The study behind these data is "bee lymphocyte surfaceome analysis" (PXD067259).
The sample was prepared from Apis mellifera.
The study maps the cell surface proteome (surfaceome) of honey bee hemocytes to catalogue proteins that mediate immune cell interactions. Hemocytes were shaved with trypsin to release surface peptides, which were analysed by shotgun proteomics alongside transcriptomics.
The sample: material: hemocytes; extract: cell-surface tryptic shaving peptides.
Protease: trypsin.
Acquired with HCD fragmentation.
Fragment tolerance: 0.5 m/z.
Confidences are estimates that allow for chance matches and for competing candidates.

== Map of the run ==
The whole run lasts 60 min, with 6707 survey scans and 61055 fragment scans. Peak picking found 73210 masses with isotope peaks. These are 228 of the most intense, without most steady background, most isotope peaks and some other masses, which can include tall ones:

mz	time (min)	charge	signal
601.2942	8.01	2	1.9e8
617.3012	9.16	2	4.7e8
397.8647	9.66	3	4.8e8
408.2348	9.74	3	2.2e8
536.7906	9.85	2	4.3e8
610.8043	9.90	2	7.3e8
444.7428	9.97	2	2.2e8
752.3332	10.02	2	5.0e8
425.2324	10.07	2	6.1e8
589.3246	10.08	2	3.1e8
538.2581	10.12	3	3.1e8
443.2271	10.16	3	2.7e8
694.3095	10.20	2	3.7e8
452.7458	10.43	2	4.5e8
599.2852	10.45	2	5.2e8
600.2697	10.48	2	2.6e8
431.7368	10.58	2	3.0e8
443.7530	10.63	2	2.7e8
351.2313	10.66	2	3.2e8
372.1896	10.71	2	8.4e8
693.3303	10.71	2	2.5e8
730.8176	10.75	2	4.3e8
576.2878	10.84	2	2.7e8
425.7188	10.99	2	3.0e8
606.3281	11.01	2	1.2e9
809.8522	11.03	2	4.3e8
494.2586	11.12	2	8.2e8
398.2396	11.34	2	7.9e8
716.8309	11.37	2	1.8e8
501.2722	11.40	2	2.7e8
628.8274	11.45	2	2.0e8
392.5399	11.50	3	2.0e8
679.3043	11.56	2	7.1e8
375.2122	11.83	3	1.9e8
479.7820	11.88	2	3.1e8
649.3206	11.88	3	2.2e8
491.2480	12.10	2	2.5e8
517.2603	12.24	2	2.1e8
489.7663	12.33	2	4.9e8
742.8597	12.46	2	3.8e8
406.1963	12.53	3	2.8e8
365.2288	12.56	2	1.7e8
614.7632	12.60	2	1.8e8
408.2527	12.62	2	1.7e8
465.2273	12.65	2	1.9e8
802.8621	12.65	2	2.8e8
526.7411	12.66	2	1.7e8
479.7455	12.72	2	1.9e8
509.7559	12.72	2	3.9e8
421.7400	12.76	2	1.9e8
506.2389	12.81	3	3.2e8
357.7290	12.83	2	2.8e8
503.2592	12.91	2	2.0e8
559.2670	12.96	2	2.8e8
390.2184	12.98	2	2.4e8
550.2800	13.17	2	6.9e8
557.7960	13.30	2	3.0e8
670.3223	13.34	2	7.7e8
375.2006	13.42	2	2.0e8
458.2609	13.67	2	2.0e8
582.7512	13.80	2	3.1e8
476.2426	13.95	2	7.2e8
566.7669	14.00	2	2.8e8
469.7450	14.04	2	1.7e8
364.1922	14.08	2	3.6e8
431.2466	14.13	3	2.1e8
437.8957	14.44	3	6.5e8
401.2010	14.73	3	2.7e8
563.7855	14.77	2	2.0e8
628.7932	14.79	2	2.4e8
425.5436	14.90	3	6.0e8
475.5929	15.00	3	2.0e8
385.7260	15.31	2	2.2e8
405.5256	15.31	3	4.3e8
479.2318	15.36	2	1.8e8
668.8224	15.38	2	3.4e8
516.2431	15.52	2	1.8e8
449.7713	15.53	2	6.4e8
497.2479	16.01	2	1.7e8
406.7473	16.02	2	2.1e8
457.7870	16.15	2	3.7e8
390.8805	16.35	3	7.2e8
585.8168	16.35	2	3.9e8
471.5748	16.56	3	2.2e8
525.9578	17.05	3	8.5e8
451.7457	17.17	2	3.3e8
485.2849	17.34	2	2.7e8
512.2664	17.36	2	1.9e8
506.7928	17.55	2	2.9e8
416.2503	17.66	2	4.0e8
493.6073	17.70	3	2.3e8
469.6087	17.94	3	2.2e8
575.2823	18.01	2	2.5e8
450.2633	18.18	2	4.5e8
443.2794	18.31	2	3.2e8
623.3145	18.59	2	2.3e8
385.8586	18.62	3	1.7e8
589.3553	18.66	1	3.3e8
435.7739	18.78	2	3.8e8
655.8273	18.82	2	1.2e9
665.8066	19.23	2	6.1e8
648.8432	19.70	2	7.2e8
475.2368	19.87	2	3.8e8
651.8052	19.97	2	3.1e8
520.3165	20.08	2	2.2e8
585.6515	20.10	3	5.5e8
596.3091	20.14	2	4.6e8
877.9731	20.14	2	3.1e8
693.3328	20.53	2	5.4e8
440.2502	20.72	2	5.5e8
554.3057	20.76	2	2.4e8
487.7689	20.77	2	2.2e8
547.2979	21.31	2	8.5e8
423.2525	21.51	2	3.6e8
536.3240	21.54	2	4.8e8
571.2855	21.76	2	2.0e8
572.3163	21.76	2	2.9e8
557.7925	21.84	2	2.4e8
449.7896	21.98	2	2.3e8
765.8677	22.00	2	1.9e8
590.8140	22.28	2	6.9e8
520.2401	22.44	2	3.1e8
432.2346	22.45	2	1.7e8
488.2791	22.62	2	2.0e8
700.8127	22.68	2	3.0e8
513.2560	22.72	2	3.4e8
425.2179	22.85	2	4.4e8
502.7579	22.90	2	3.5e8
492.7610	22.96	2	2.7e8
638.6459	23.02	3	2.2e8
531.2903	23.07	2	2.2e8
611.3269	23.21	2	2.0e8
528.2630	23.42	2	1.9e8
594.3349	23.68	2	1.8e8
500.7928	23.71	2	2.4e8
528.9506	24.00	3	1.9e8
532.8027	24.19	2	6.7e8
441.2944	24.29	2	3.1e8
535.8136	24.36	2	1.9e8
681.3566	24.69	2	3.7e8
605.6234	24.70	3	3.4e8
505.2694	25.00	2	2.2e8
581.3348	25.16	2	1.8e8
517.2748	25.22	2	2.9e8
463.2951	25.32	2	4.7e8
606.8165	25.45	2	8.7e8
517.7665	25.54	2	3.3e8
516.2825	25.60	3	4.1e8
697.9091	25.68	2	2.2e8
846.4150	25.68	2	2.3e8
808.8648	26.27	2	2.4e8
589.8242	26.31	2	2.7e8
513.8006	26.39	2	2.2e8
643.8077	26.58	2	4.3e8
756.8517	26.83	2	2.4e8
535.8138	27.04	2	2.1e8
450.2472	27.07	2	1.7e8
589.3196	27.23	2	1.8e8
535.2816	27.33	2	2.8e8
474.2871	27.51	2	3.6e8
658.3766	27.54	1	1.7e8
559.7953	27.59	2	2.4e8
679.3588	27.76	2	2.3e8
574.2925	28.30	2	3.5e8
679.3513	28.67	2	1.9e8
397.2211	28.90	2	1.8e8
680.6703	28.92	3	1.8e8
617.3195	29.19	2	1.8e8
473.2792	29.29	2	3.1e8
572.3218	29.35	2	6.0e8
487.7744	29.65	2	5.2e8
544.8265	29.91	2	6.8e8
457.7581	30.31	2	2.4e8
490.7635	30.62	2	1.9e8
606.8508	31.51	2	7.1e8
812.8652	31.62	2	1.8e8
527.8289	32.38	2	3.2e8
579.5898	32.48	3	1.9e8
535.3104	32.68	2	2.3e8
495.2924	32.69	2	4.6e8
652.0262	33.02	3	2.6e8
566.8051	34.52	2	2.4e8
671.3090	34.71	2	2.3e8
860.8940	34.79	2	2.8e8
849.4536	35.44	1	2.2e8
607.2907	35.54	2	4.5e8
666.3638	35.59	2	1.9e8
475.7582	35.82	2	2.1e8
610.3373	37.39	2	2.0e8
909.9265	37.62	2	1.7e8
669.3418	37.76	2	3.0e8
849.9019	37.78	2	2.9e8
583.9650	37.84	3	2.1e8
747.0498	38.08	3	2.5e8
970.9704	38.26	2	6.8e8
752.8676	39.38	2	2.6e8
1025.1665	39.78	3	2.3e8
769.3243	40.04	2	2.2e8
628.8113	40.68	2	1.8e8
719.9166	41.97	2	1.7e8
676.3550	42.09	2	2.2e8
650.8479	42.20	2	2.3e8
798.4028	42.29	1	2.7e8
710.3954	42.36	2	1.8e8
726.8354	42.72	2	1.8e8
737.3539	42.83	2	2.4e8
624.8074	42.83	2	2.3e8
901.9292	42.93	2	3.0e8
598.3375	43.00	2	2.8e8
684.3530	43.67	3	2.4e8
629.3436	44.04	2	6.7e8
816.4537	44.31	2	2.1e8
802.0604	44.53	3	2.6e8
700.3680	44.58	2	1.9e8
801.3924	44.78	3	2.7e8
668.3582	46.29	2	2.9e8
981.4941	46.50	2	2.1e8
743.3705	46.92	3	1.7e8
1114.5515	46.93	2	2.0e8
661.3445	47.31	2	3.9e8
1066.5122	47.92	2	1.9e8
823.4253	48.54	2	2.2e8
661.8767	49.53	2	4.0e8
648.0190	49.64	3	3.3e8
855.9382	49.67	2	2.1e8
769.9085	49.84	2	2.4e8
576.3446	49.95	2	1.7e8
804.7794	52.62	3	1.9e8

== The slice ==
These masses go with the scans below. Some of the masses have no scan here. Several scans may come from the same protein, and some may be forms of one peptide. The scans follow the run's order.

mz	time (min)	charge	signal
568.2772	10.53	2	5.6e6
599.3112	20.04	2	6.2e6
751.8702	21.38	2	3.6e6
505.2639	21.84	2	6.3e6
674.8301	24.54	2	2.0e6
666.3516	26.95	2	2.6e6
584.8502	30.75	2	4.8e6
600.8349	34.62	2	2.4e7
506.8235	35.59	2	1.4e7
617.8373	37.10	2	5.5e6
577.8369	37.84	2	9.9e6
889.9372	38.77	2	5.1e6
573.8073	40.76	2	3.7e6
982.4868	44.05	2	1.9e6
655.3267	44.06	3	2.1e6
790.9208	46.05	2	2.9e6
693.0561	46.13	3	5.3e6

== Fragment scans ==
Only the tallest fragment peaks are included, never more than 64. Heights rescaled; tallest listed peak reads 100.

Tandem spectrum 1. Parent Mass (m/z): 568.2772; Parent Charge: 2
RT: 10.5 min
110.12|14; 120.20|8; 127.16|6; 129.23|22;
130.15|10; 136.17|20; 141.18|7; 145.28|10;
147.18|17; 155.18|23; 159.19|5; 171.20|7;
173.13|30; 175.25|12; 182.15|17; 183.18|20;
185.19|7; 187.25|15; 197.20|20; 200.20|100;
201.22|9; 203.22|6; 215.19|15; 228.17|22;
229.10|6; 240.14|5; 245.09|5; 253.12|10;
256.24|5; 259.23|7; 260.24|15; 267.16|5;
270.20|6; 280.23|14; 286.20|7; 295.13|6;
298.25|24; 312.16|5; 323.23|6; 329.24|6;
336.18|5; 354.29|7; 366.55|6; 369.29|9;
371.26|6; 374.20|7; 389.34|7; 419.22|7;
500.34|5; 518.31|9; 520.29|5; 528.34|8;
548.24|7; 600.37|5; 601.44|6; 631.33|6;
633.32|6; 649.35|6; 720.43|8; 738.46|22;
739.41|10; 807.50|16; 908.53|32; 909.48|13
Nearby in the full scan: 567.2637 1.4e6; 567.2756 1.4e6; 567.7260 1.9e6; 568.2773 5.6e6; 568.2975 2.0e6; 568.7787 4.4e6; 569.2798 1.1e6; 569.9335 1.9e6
Ions assigned:
y1 +K: 147.18
y2 +I: 260.24
y3 +E: 389.34
y4 +E: 518.31
y5 +D: 633.32
y6 +S: 720.43
y7 +S: 807.50
y8 +T: 908.53
b2 +NL: 228.17
b3 +T: 329.24
y1-H2O: 129.23
y3-H2O: 371.26
y4-H2O: 500.34
b3-NH3: 312.16
b6-H2O: 600.37
a2: 200.20
y8 iso1: 909.48
Putative peptide: NLTSSDEEIK
Est. probability: 99%

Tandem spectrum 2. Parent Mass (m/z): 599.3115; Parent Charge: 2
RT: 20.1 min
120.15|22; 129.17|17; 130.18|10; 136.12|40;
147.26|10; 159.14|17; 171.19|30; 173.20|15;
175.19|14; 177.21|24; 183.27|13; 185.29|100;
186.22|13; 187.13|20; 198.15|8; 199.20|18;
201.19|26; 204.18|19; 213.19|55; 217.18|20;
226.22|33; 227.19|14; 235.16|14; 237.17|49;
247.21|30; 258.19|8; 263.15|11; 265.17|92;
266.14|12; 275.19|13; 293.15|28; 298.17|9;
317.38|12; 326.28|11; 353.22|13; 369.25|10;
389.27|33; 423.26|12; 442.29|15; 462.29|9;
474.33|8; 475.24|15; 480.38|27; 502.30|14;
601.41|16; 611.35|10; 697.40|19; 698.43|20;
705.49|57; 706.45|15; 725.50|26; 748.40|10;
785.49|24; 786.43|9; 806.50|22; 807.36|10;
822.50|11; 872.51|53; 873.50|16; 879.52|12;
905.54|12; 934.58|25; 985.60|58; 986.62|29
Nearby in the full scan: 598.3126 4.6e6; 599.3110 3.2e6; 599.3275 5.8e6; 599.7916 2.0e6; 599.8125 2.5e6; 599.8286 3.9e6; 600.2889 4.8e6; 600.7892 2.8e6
Ions assigned:
y1 +K: 147.26
y2 +G: 204.18
y3 +L: 317.38
y4 +Y: 480.38
y6 +PQ: 705.49
y6²⁺: 353.22
y7 +T: 806.50
y8 +V: 905.54
b2 +EY: 293.15
y1-H2O: 129.17
y2-NH3: 187.13
y4-H2O: 462.29
b2-H2O: 275.19
b4-H2O: 475.24
a2: 265.17
Imm-Y: 136.12
y6 iso1: 706.45
y7 iso1: 807.36
Putative peptide: EYVTPQYLGK
Est. probability: 98%

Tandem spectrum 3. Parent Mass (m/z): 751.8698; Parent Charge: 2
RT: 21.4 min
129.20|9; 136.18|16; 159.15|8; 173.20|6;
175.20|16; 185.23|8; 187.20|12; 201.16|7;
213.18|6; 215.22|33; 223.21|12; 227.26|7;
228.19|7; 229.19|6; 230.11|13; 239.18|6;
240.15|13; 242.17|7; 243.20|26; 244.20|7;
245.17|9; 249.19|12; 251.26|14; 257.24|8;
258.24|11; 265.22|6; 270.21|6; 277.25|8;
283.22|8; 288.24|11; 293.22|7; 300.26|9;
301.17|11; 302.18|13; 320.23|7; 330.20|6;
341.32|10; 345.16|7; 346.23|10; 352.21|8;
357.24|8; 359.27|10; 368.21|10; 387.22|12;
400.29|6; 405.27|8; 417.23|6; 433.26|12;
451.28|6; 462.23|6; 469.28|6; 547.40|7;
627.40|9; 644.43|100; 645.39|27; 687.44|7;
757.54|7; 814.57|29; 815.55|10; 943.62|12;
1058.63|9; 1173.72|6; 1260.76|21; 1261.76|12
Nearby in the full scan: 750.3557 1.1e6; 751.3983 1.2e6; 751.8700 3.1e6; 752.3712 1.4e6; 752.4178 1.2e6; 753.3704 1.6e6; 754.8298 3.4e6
Ions assigned:
y1 +R: 175.20
y2 +I: 288.24
y3 +A: 359.27
y5 +ST: 547.40
y6 +P: 644.43
y7 +I: 757.54
y8 +G: 814.57
y9 +E: 943.62
y10 +D: 1058.63
y11 +D: 1173.72
y12 +S: 1260.76
b2 +LE: 243.20
b3 +S: 330.20
y2-H2O: 270.21
y3-H2O: 341.32
y6-NH3: 627.40
a2: 215.22
a3: 302.18
a4: 417.23
y6 iso1: 645.39
y8 iso1: 815.55
y12 iso1: 1261.76
Putative peptide: LESDDEGIPSTAIR
Est. probability: 99%

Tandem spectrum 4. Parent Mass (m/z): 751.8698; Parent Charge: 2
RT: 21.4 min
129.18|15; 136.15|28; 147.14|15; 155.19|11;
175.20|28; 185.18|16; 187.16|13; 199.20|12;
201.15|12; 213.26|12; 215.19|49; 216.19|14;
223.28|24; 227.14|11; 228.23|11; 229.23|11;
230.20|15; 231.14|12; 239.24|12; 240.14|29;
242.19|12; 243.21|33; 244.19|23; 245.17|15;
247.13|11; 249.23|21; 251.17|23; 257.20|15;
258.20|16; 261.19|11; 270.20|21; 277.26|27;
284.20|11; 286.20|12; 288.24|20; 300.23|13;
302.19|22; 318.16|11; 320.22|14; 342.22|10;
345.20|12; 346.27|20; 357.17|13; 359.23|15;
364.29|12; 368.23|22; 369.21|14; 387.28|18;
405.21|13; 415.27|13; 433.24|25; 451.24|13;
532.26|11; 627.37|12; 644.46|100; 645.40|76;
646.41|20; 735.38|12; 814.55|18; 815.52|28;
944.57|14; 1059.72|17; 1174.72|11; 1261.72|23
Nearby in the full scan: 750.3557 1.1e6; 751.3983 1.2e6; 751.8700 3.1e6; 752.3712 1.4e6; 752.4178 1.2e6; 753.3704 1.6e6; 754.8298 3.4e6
Same precursor as scan 3 and at about the same time. The peaks in common include scan 3's b2, y1, y2, y3, y6 and y8.
Ions assigned:
y1 +R: 175.20
y2 +I: 288.24
y3 +A: 359.23
y6 +PST: 644.46
y8 +GI: 814.55
b2 +LE: 243.21
y2-H2O: 270.20
y6-NH3: 627.37
a2: 215.19
a3: 302.19
a5: 532.26
Putative peptide: LESDDEGIPSTAIR
Est. probability: 90%

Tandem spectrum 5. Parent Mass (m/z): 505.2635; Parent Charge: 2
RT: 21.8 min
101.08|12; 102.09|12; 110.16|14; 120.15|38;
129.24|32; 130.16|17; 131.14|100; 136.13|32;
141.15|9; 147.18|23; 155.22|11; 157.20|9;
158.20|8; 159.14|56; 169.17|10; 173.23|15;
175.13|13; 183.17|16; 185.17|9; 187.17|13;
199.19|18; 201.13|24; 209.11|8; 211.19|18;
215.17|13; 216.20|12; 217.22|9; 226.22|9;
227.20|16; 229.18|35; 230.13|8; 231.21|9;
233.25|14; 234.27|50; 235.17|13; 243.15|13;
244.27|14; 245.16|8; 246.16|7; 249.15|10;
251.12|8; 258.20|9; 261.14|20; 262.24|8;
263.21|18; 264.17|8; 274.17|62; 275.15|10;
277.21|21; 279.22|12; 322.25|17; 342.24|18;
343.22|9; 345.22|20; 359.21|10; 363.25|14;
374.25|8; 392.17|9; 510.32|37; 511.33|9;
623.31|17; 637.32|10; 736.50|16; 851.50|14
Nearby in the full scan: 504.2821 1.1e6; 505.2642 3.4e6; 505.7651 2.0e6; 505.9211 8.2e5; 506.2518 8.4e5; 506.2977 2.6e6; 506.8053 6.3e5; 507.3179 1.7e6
Ions assigned:
y1 +K: 147.18
y2 +S: 234.27
y3 +E: 363.25
y4 +F: 510.32
y5 +I: 623.31
y6 +L: 736.50
y7 +D: 851.50
b2 +SA: 159.14
b3 +D: 274.17
y1-H2O: 129.24
y3-H2O: 345.22
b2-H2O: 141.15
a2: 131.14
Imm-F: 120.15
y4 iso1: 511.33
Putative peptide: SADLIFESK
Est. probability: 99%

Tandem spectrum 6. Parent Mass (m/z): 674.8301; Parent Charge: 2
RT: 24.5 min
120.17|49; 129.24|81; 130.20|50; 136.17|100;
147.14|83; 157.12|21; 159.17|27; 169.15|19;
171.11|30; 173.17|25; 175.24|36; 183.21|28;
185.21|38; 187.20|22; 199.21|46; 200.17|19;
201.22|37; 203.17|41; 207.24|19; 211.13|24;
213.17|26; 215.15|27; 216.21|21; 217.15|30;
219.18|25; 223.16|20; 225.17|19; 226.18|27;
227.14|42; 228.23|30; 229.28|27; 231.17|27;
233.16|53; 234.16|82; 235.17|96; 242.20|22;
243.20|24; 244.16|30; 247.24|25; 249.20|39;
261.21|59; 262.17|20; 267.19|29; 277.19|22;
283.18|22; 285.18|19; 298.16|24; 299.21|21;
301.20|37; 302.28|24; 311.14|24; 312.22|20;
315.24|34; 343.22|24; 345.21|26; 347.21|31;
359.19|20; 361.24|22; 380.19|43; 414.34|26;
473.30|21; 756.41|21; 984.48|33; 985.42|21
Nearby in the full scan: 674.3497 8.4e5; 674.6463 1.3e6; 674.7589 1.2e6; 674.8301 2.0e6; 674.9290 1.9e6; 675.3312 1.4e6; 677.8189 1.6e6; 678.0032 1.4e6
Ions assigned:
y1 +K: 147.14
y2 +S: 234.16
y3 +I: 347.21
b2 +HP: 235.17
y1-H2O: 129.24
b3-H2O: 380.19
b6-H2O: 756.41
b8-H2O: 984.48
a2: 207.24
b2-H2O or y2-NH3: 217.15
Imm-F: 120.17
Imm-Y: 136.17
Putative peptide: HPYFNDLDISK
Est. probability: 99%

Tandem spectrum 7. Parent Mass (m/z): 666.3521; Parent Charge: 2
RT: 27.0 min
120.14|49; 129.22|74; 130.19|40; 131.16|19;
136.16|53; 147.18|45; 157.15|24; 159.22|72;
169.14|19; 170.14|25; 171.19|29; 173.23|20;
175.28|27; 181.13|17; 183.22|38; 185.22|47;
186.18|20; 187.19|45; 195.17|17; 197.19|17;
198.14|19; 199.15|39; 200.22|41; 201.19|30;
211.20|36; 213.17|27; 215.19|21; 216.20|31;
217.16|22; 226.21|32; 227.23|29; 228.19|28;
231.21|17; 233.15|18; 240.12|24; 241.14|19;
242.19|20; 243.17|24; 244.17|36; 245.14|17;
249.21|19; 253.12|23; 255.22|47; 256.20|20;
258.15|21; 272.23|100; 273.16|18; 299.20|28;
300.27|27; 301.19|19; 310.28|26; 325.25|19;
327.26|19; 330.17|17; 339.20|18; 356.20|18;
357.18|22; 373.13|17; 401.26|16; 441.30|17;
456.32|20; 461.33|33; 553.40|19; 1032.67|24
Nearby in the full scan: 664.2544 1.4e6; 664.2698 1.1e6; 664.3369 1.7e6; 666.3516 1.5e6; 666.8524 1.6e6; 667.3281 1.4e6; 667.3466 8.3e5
Ions assigned:
y1 +K: 147.18
y4 +SQV: 461.33
y9: 1032.67
b3 +WIT: 401.26
y1-H2O: 129.22
y3-H2O: 356.20
y3-NH3: 357.18
a2: 272.23
a3: 373.13
Putative peptide: WITNNLESQVK
Est. probability: 65%
Lower-ranked matches: something unlisted (prob. 35%)

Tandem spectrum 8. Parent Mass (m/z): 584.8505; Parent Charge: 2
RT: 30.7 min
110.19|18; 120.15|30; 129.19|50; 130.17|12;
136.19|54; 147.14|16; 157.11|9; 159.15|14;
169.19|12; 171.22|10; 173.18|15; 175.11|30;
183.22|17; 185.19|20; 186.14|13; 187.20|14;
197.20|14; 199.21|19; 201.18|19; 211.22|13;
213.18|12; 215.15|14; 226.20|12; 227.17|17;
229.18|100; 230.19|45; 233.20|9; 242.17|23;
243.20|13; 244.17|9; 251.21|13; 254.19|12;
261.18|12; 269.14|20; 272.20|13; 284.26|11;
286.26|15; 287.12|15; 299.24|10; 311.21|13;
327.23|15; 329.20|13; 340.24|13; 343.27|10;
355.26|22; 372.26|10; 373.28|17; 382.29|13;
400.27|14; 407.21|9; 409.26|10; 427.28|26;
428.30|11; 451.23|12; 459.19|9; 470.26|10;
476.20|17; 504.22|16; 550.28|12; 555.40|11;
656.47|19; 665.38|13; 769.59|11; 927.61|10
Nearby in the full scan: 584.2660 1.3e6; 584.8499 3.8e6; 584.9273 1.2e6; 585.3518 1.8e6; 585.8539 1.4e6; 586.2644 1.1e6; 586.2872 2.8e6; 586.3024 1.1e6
Ions assigned:
y2 +PL: 229.18
y4 +PT: 427.28
y5 +K: 555.40
y6 +T: 656.47
y7 +I: 769.59
y9 +SA: 927.61
b2 +GA: 129.19
b3 +L: 242.17
b4 +S: 329.20
b5 +A: 400.27
y4-H2O: 409.26
b4-H2O: 311.21
b5-H2O: 382.29
a5: 372.26
Putative peptide: GALSAITKPTPL
Est. probability: 99%

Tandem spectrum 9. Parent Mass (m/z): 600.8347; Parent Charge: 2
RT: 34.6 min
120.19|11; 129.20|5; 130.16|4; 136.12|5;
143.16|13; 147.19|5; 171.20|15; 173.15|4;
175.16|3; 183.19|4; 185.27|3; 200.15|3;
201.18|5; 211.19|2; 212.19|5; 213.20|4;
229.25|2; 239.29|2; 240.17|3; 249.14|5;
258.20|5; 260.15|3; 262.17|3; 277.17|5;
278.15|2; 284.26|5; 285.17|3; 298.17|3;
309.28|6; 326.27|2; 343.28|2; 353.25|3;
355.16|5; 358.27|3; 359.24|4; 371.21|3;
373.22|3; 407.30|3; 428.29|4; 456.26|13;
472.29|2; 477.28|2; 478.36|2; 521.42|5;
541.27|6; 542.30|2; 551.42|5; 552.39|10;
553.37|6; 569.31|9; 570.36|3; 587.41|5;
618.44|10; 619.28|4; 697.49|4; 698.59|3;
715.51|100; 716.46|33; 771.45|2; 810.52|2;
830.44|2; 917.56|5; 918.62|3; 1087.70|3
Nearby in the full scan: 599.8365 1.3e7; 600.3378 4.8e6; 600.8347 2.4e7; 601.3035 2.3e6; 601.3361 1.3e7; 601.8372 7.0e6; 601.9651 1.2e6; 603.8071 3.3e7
Ions assigned:
y1 +K: 147.19
y3 +FI: 407.30
y4 +N: 521.42
y5 +P: 618.44
y6 +P: 715.51
y6²⁺: 358.27
y7 +D: 830.44
y8 +S: 917.56
y10 +GI: 1087.70
b2 +LG: 171.20
b3 +I: 284.26
b4 +S: 371.21
y1-H2O: 129.20
y6-H2O: 697.49
b4-H2O: 353.25
a2: 143.16
a4: 343.28
Imm-F: 120.19
y5 iso1: 619.28
y6 iso1: 716.46
y8 iso1: 918.62
Putative peptide: LGISDPPNFIK
Est. probability: 99%

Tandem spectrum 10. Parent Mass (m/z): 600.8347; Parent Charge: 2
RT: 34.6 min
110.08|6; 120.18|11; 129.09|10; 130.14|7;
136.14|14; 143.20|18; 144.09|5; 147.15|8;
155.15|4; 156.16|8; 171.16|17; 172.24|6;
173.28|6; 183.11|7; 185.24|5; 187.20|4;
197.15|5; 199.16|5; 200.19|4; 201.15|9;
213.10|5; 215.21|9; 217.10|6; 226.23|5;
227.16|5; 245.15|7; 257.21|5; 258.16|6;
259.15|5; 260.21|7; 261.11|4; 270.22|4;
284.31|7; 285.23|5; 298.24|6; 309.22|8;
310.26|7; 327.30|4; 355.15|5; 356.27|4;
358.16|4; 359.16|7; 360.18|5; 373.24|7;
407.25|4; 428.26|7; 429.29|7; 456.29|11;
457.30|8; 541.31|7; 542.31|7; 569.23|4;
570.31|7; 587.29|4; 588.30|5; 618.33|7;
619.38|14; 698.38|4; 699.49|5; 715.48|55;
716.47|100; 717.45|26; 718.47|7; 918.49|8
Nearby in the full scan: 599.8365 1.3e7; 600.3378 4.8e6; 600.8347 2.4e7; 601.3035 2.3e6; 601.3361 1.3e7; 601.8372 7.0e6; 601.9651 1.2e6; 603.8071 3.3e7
The same precursor as scan 9 and at about the same time. Recurring here: scan 9's b2, b3, y1, y3, y5 and y6.
Ions assigned:
y1 +K: 147.15
y2 +I: 260.21
y3 +F: 407.25
y5 +PN: 618.33
y6 +P: 715.48
b2 +LG: 171.16
b3 +I: 284.31
y1-H2O: 129.09
y6-NH3: 698.38
a2: 143.20
Imm-F: 120.18
Putative peptide: LGISDPPNFIK
Est. probability: 99%

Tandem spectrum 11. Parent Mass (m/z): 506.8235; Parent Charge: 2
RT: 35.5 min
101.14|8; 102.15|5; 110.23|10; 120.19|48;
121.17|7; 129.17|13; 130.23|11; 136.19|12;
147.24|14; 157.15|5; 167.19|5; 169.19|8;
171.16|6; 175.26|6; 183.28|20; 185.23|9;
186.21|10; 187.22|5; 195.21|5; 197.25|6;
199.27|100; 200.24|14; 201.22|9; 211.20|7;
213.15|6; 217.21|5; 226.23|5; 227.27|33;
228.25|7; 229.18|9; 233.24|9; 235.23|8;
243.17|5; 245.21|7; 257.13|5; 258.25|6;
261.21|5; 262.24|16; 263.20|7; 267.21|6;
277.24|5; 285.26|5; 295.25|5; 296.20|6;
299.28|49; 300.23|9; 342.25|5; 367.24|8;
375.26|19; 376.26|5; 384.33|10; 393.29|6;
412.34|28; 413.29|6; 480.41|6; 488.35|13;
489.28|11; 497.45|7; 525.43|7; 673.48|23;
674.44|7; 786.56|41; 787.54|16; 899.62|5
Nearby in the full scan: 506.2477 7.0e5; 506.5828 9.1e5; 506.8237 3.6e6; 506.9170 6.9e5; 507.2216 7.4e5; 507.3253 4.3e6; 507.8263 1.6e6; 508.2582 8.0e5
Ions assigned:
y1 +K: 147.24
y2 +D: 262.24
y3 +I: 375.26
y4 +L: 488.35
y6 +GQ: 673.48
y7 +L: 786.56
y8 +I: 899.62
b2 +II: 227.27
b5 +LGQ: 525.43
y1-H2O: 129.17
y2-NH3: 245.21
a2: 199.27
a5: 497.45
y3 iso1: 376.26
y6 iso1: 674.44
y7 iso1: 787.54
Putative peptide: IILGQLIDK
Est. probability: 99%

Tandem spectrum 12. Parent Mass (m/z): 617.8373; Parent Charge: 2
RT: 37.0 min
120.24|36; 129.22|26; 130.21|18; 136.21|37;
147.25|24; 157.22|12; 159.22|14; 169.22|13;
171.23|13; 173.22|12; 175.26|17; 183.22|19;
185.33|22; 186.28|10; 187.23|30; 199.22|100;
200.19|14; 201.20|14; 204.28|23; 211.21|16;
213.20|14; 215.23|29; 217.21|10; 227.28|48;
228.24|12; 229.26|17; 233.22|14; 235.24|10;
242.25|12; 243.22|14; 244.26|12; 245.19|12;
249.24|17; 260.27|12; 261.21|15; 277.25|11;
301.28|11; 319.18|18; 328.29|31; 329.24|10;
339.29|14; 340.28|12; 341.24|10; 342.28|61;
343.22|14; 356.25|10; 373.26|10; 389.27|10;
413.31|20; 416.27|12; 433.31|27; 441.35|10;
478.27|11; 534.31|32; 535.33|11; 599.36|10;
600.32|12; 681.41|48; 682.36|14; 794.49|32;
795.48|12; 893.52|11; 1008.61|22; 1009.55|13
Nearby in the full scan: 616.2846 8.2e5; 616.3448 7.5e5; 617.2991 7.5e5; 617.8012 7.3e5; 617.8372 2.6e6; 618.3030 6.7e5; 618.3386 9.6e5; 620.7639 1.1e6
Ions assigned:
y1 +K: 147.25
y2 +G: 204.28
y3 +D: 319.18
y4 +N: 433.31
y5 +T: 534.31
y6 +F: 681.41
y7 +I: 794.49
y8 +V: 893.52
y9 +D: 1008.61
b2 +LL: 227.28
b3 +D: 342.28
b4 +V: 441.35
y1-H2O: 129.22
y2-NH3: 187.23
y3-H2O: 301.28
y4-NH3: 416.27
a2: 199.22
a4: 413.31
Imm-F: 120.24
y5 iso1: 535.33
y6 iso1: 682.36
y7 iso1: 795.48
y9 iso1: 1009.55
Putative peptide: LLDVIFTNDGK
Est. probability: 99%

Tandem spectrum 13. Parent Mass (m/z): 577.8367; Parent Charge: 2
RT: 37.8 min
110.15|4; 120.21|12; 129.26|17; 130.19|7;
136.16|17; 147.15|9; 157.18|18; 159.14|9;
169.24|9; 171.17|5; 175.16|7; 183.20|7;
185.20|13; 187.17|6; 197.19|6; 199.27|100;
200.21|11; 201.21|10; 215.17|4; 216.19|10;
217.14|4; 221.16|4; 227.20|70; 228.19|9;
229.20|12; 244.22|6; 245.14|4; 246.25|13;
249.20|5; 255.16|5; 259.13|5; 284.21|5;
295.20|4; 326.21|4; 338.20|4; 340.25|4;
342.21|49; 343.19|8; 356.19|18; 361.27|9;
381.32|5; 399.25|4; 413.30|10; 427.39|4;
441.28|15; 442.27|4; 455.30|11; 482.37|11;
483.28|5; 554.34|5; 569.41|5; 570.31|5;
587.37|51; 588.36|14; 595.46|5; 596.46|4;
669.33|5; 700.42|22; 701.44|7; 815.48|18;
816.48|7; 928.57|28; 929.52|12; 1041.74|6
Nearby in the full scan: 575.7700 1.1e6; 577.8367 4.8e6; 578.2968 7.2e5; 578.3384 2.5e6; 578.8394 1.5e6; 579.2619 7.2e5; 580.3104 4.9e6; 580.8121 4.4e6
Ions assigned:
y1 +K: 147.15
y2 +V: 246.25
y3 +D: 361.27
y5 +PE: 587.37
y6 +L: 700.42
y7 +D: 815.48
y8 +L: 928.57
y9 +L: 1041.74
b2 +IL: 227.20
b3 +L: 340.25
b4 +D: 455.30
y1-H2O: 129.26
y2-NH3: 229.20
a2: 199.27
a4: 427.39
y5 iso1: 588.36
y6 iso1: 701.44
y7 iso1: 816.48
y8 iso1: 929.52
Putative peptide: ILLDLPEDVK
Est. probability: 99%

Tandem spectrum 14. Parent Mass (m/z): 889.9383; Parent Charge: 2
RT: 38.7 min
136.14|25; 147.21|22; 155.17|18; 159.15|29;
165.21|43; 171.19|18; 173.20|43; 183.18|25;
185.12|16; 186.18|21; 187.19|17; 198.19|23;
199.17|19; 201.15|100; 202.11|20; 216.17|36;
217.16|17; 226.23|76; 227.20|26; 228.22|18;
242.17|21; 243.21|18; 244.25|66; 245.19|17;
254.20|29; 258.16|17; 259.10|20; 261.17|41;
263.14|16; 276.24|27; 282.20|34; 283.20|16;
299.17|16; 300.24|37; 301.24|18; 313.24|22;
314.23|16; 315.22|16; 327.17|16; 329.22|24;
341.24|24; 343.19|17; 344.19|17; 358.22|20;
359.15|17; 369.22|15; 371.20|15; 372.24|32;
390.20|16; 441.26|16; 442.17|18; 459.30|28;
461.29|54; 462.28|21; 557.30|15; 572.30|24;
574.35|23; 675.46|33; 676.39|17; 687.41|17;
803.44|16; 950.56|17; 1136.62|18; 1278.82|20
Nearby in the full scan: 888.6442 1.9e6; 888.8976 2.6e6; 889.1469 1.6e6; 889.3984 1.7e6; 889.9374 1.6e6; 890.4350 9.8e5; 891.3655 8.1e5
Ions assigned:
y1 +K: 147.21
y2 +N: 261.17
y3 +E: 390.20
y4 +A: 461.29
y5 +I: 574.35
y6 +T: 675.46
y7 +Q: 803.44
y8 +F: 950.56
y9 +W: 1136.62
b2 +EA: 201.15
b3 +V: 300.24
b4 +A: 371.20
y3-H2O: 372.24
y5-NH3: 557.30
b2-H2O: 183.18
b3-H2O: 282.20
a2: 173.20
a4: 343.19
Imm-W: 159.15
y4 iso1: 462.28
y6 iso1: 676.39
Putative peptide: EAVASGQWFQTIAENK
Est. probability: 99%

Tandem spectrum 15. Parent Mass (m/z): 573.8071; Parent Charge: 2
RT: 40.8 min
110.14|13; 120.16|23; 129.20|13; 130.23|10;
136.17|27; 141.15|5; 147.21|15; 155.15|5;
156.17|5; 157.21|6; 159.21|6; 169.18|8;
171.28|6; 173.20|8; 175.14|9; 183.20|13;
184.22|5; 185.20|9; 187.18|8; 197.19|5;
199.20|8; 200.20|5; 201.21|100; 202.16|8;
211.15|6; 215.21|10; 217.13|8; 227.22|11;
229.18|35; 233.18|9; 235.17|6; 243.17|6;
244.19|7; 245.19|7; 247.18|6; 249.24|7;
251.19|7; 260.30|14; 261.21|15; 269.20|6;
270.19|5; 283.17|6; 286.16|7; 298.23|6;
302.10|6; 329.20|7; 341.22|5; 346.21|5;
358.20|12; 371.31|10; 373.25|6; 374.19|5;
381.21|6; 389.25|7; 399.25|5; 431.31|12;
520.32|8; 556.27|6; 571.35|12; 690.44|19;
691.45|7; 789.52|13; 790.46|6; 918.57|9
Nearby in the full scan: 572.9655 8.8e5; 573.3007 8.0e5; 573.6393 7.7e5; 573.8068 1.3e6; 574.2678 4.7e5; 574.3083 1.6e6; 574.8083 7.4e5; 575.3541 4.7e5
Ions assigned:
y1 +K: 147.21
y2 +I: 260.30
y3 +E: 389.25
y4 +M: 520.32
y6 +GL: 690.44
y7 +V: 789.52
y8 +E: 918.57
b2 +DL: 229.18
b3 +E: 358.20
y1-H2O: 129.20
y2-NH3: 243.17
y3-H2O: 371.31
b2-H2O: 211.15
a2: 201.21
y6 iso1: 691.45
y7 iso1: 790.46
Putative peptide: DLEVGLMEIK
Est. probability: 99%

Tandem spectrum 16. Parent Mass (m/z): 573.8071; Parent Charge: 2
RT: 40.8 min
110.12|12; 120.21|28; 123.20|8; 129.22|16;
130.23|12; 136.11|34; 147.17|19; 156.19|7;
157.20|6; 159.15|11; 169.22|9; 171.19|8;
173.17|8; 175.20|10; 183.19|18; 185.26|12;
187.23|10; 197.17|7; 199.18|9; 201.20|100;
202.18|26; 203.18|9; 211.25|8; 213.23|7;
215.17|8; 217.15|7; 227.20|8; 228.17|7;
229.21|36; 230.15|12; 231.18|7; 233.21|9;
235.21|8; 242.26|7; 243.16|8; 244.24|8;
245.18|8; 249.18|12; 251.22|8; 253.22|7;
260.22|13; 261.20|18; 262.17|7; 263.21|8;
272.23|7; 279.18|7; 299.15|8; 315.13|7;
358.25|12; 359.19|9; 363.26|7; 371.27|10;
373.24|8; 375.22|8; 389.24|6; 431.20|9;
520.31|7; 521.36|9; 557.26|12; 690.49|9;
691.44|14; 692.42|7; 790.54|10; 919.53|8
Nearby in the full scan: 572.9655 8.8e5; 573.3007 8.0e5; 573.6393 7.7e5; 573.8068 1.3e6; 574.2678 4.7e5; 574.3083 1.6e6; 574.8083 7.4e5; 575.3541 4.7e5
Same precursor as scan 15 and at about the same time. Recurring here: that scan's b2, b3, y1, y2, y3, y4 and y6.
Ions assigned:
y1 +K: 147.17
y2 +I: 260.22
y3 +E: 389.24
y4 +M: 520.31
y6 +GL: 690.49
b2 +DL: 229.21
b3 +E: 358.25
y1-H2O: 129.22
y2-H2O: 242.26
y2-NH3: 243.16
y3-H2O: 371.27
b2-H2O: 211.25
a2: 201.20
Putative peptide: DLEVGLMEIK
Est. probability: 99%

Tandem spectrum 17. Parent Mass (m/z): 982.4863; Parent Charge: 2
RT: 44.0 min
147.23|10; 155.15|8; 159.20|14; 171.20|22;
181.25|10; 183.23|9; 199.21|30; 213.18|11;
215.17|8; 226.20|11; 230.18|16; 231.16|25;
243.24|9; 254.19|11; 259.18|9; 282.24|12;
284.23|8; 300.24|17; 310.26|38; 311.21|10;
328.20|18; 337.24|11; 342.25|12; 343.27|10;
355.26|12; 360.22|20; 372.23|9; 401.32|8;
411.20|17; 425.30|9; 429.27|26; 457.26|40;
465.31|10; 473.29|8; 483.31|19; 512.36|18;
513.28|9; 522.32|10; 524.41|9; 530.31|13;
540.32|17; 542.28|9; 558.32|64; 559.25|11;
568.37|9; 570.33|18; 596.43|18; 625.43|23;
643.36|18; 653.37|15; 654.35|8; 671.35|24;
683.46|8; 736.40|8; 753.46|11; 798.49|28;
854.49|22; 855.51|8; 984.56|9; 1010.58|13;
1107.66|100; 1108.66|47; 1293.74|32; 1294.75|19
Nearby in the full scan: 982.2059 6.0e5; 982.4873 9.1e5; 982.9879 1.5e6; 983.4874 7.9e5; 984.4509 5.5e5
Ions assigned:
y1 +K: 147.23
y2 +Y: 310.26
y3 +D: 425.30
y4 +S: 512.36
y5 +L: 625.43
y6 +Q: 753.46
y7 +T: 854.49
y9 +GV: 1010.58
y10 +P: 1107.66
y11 +W: 1293.74
b2 +TP: 199.21
b3 +T: 300.24
b4 +E: 429.27
b5 +E: 558.32
b6 +I: 671.35
y6-NH3: 736.40
b2-H2O: 181.25
b3-H2O: 282.24
b4-H2O: 411.20
b5-H2O: 540.32
b6-H2O: 653.37
a2: 171.20
a4: 401.32
a5: 530.31
a6: 643.36
Imm-W: 159.20
b5 iso1: 559.25
y7 iso1: 855.51
y10 iso1: 1108.66
y11 iso1: 1294.75
Putative peptide: TPTEEIWPGVTQLSDYK
Est. probability: 99%

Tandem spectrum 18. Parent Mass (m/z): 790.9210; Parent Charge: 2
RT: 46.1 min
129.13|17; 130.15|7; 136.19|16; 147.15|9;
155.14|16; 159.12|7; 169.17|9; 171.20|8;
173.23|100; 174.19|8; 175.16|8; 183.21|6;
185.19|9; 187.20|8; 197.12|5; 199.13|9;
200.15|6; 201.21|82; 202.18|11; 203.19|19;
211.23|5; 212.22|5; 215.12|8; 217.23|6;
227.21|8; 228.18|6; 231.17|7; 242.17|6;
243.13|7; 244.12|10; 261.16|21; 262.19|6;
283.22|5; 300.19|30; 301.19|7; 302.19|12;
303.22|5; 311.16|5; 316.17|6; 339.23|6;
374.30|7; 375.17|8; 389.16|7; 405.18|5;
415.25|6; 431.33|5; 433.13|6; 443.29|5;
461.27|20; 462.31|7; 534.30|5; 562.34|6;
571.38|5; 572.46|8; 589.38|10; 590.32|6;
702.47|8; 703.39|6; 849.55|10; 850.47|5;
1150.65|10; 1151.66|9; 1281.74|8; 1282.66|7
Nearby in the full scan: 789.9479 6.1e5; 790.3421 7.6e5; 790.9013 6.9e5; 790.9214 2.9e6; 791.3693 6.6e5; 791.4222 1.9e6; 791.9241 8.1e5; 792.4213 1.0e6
Ions assigned:
y1 +K: 147.15
y2 +N: 261.16
y3 +L: 374.30
y4 +S: 461.27
y5 +Q: 589.38
y6 +L: 702.47
y7 +F: 849.55
y10 +SDV: 1150.65
y11 +M: 1281.74
b2 +TV: 201.21
b3 +V: 300.19
b4 +M: 431.33
y1-H2O: 129.13
y2-H2O: 243.13
y2-NH3: 244.12
y4-H2O: 443.29
y5-H2O: 571.38
b2-H2O: 183.21
b3-NH3: 283.22
a2: 173.23
y4 iso1: 462.31
y7 iso1: 850.47
y10 iso1: 1151.66
y11 iso1: 1282.66
Putative peptide: TVVMSDVFLQSLNK
Est. probability: 99%

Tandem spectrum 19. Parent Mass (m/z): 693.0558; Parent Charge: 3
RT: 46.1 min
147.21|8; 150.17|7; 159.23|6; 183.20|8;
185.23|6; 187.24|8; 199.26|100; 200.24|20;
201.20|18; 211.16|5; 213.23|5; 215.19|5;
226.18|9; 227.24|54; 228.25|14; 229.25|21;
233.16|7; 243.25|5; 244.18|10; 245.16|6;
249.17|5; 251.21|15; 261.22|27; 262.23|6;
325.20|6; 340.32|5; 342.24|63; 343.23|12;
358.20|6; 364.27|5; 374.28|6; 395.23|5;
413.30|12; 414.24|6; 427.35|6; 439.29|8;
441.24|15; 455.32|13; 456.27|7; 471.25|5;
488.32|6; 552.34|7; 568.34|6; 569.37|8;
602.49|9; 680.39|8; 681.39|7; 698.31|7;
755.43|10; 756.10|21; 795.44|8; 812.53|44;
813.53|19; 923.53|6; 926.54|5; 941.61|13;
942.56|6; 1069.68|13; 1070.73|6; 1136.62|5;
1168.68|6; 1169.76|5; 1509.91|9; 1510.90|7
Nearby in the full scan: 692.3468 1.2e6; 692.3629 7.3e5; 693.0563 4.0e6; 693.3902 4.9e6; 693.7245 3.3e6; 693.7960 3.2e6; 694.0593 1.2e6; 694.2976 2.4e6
Relative to scan 13, this peptide measures about 922.49 Da heavier. Recurring here: that scan's b2, b3, b4 and y1. Shifted by that mass: scan 13's y2 to 1168.68 (y10 here), y5 to 1509.91 (y13 here).
Ions assigned:
y1 +K: 147.21
y2 +N: 261.22
y3 +I: 374.28
y4 +N: 488.32
y5 +N: 602.49
y6²⁺ +L: 358.20
y7 +P: 812.53
y8 +E: 941.61
y9 +K: 1069.68
y10 +V: 1168.68
y13 +PED: 1509.91
y13²⁺: 755.43
b2 +IL: 227.24
b3 +L: 340.32
b4 +D: 455.32
b5 +L: 568.34
b10: 1136.62
y2-H2O: 243.25
y2-NH3: 244.18
y8-H2O: 923.53
a2: 199.26
a4: 427.35
y7 iso1: 813.53
y8 iso1: 942.56
y9 iso1: 1070.73
y10 iso1: 1169.76
y13 iso1: 1510.90
Putative peptide: ILLDLPEDVKEPLNNINK
Est. probability: 99%

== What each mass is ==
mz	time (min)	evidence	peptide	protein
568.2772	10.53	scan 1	NLTSSDEEIK	E3 UFM1-protein ligase 1 homolog (A0A7M7GAL1)
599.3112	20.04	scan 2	EYVTPQYLGK	E3 UFM1-protein ligase 1 homolog (A0A7M7GAL1)
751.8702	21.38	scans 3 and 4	LESDDEGIPSTAIR	Cyclin-dependent kinase 1 (A0A7M7G936)
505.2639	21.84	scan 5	SADLIFESK	E3 UFM1-protein ligase 1 homolog (A0A7M7GAL1)
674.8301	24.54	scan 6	HPYFNDLDISK	Cyclin-dependent kinase 1 (A0A7M7G936)
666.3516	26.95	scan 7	WITNNLESQVK (uncertain)	Cyclin-dependent kinase 1 (A0A7M7G936), if the peptide is right
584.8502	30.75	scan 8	GALSAITKPTPL	E3 UFM1-protein ligase 1 homolog (A0A7M7GAL1)
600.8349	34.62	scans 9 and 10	LGISDPPNFIK	E3 UFM1-protein ligase 1 homolog (A0A7M7GAL1)
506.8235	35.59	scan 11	IILGQLIDK	E3 UFM1-protein ligase 1 homolog (A0A7M7GAL1)
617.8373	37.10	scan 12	LLDVIFTNDGK	E3 UFM1-protein ligase 1 homolog (A0A7M7GAL1)
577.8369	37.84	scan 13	ILLDLPEDVK	E3 UFM1-protein ligase 1 homolog (A0A7M7GAL1)
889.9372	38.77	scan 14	EAVASGQWFQTIAENK	E3 UFM1-protein ligase 1 homolog (A0A7M7GAL1)
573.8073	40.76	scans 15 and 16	DLEVGLMEIK	E3 UFM1-protein ligase 1 homolog (A0A7M7GAL1)
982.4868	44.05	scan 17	TPTEEIWPGVTQLSDYK	Cyclin-dependent kinase 1 (A0A7M7G936)
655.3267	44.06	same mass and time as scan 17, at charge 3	TPTEEIWPGVTQLSDYK	Cyclin-dependent kinase 1 (A0A7M7G936)
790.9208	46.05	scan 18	TVVMSDVFLQSLNK	E3 UFM1-protein ligase 1 homolog (A0A7M7GAL1)
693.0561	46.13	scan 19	ILLDLPEDVKEPLNNINK	E3 UFM1-protein ligase 1 homolog (A0A7M7GAL1)

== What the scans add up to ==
- Scans 1, 2, 5, 8, 9, 10, 11, 12, 13, 14, 15, 16, 18 and 19: 12 peptides of E3 UFM1-protein ligase 1 homolog (LOC411483, A0A7M7GAL1). These scans cover residues 45-65, 110-118, 193-204, 276-286, 360-373, 385-400, 405-413, 599-616, 726-735 and 741-750 of its 768 residues.
- Scans 3, 4, 6 and 17: 3 peptides of Cyclin-dependent kinase 1 (409590, A0A7M7G936). These scans cover residues 37-50, 222-238 and 284-294 of its 298 residues. Scan 7 may belong here too.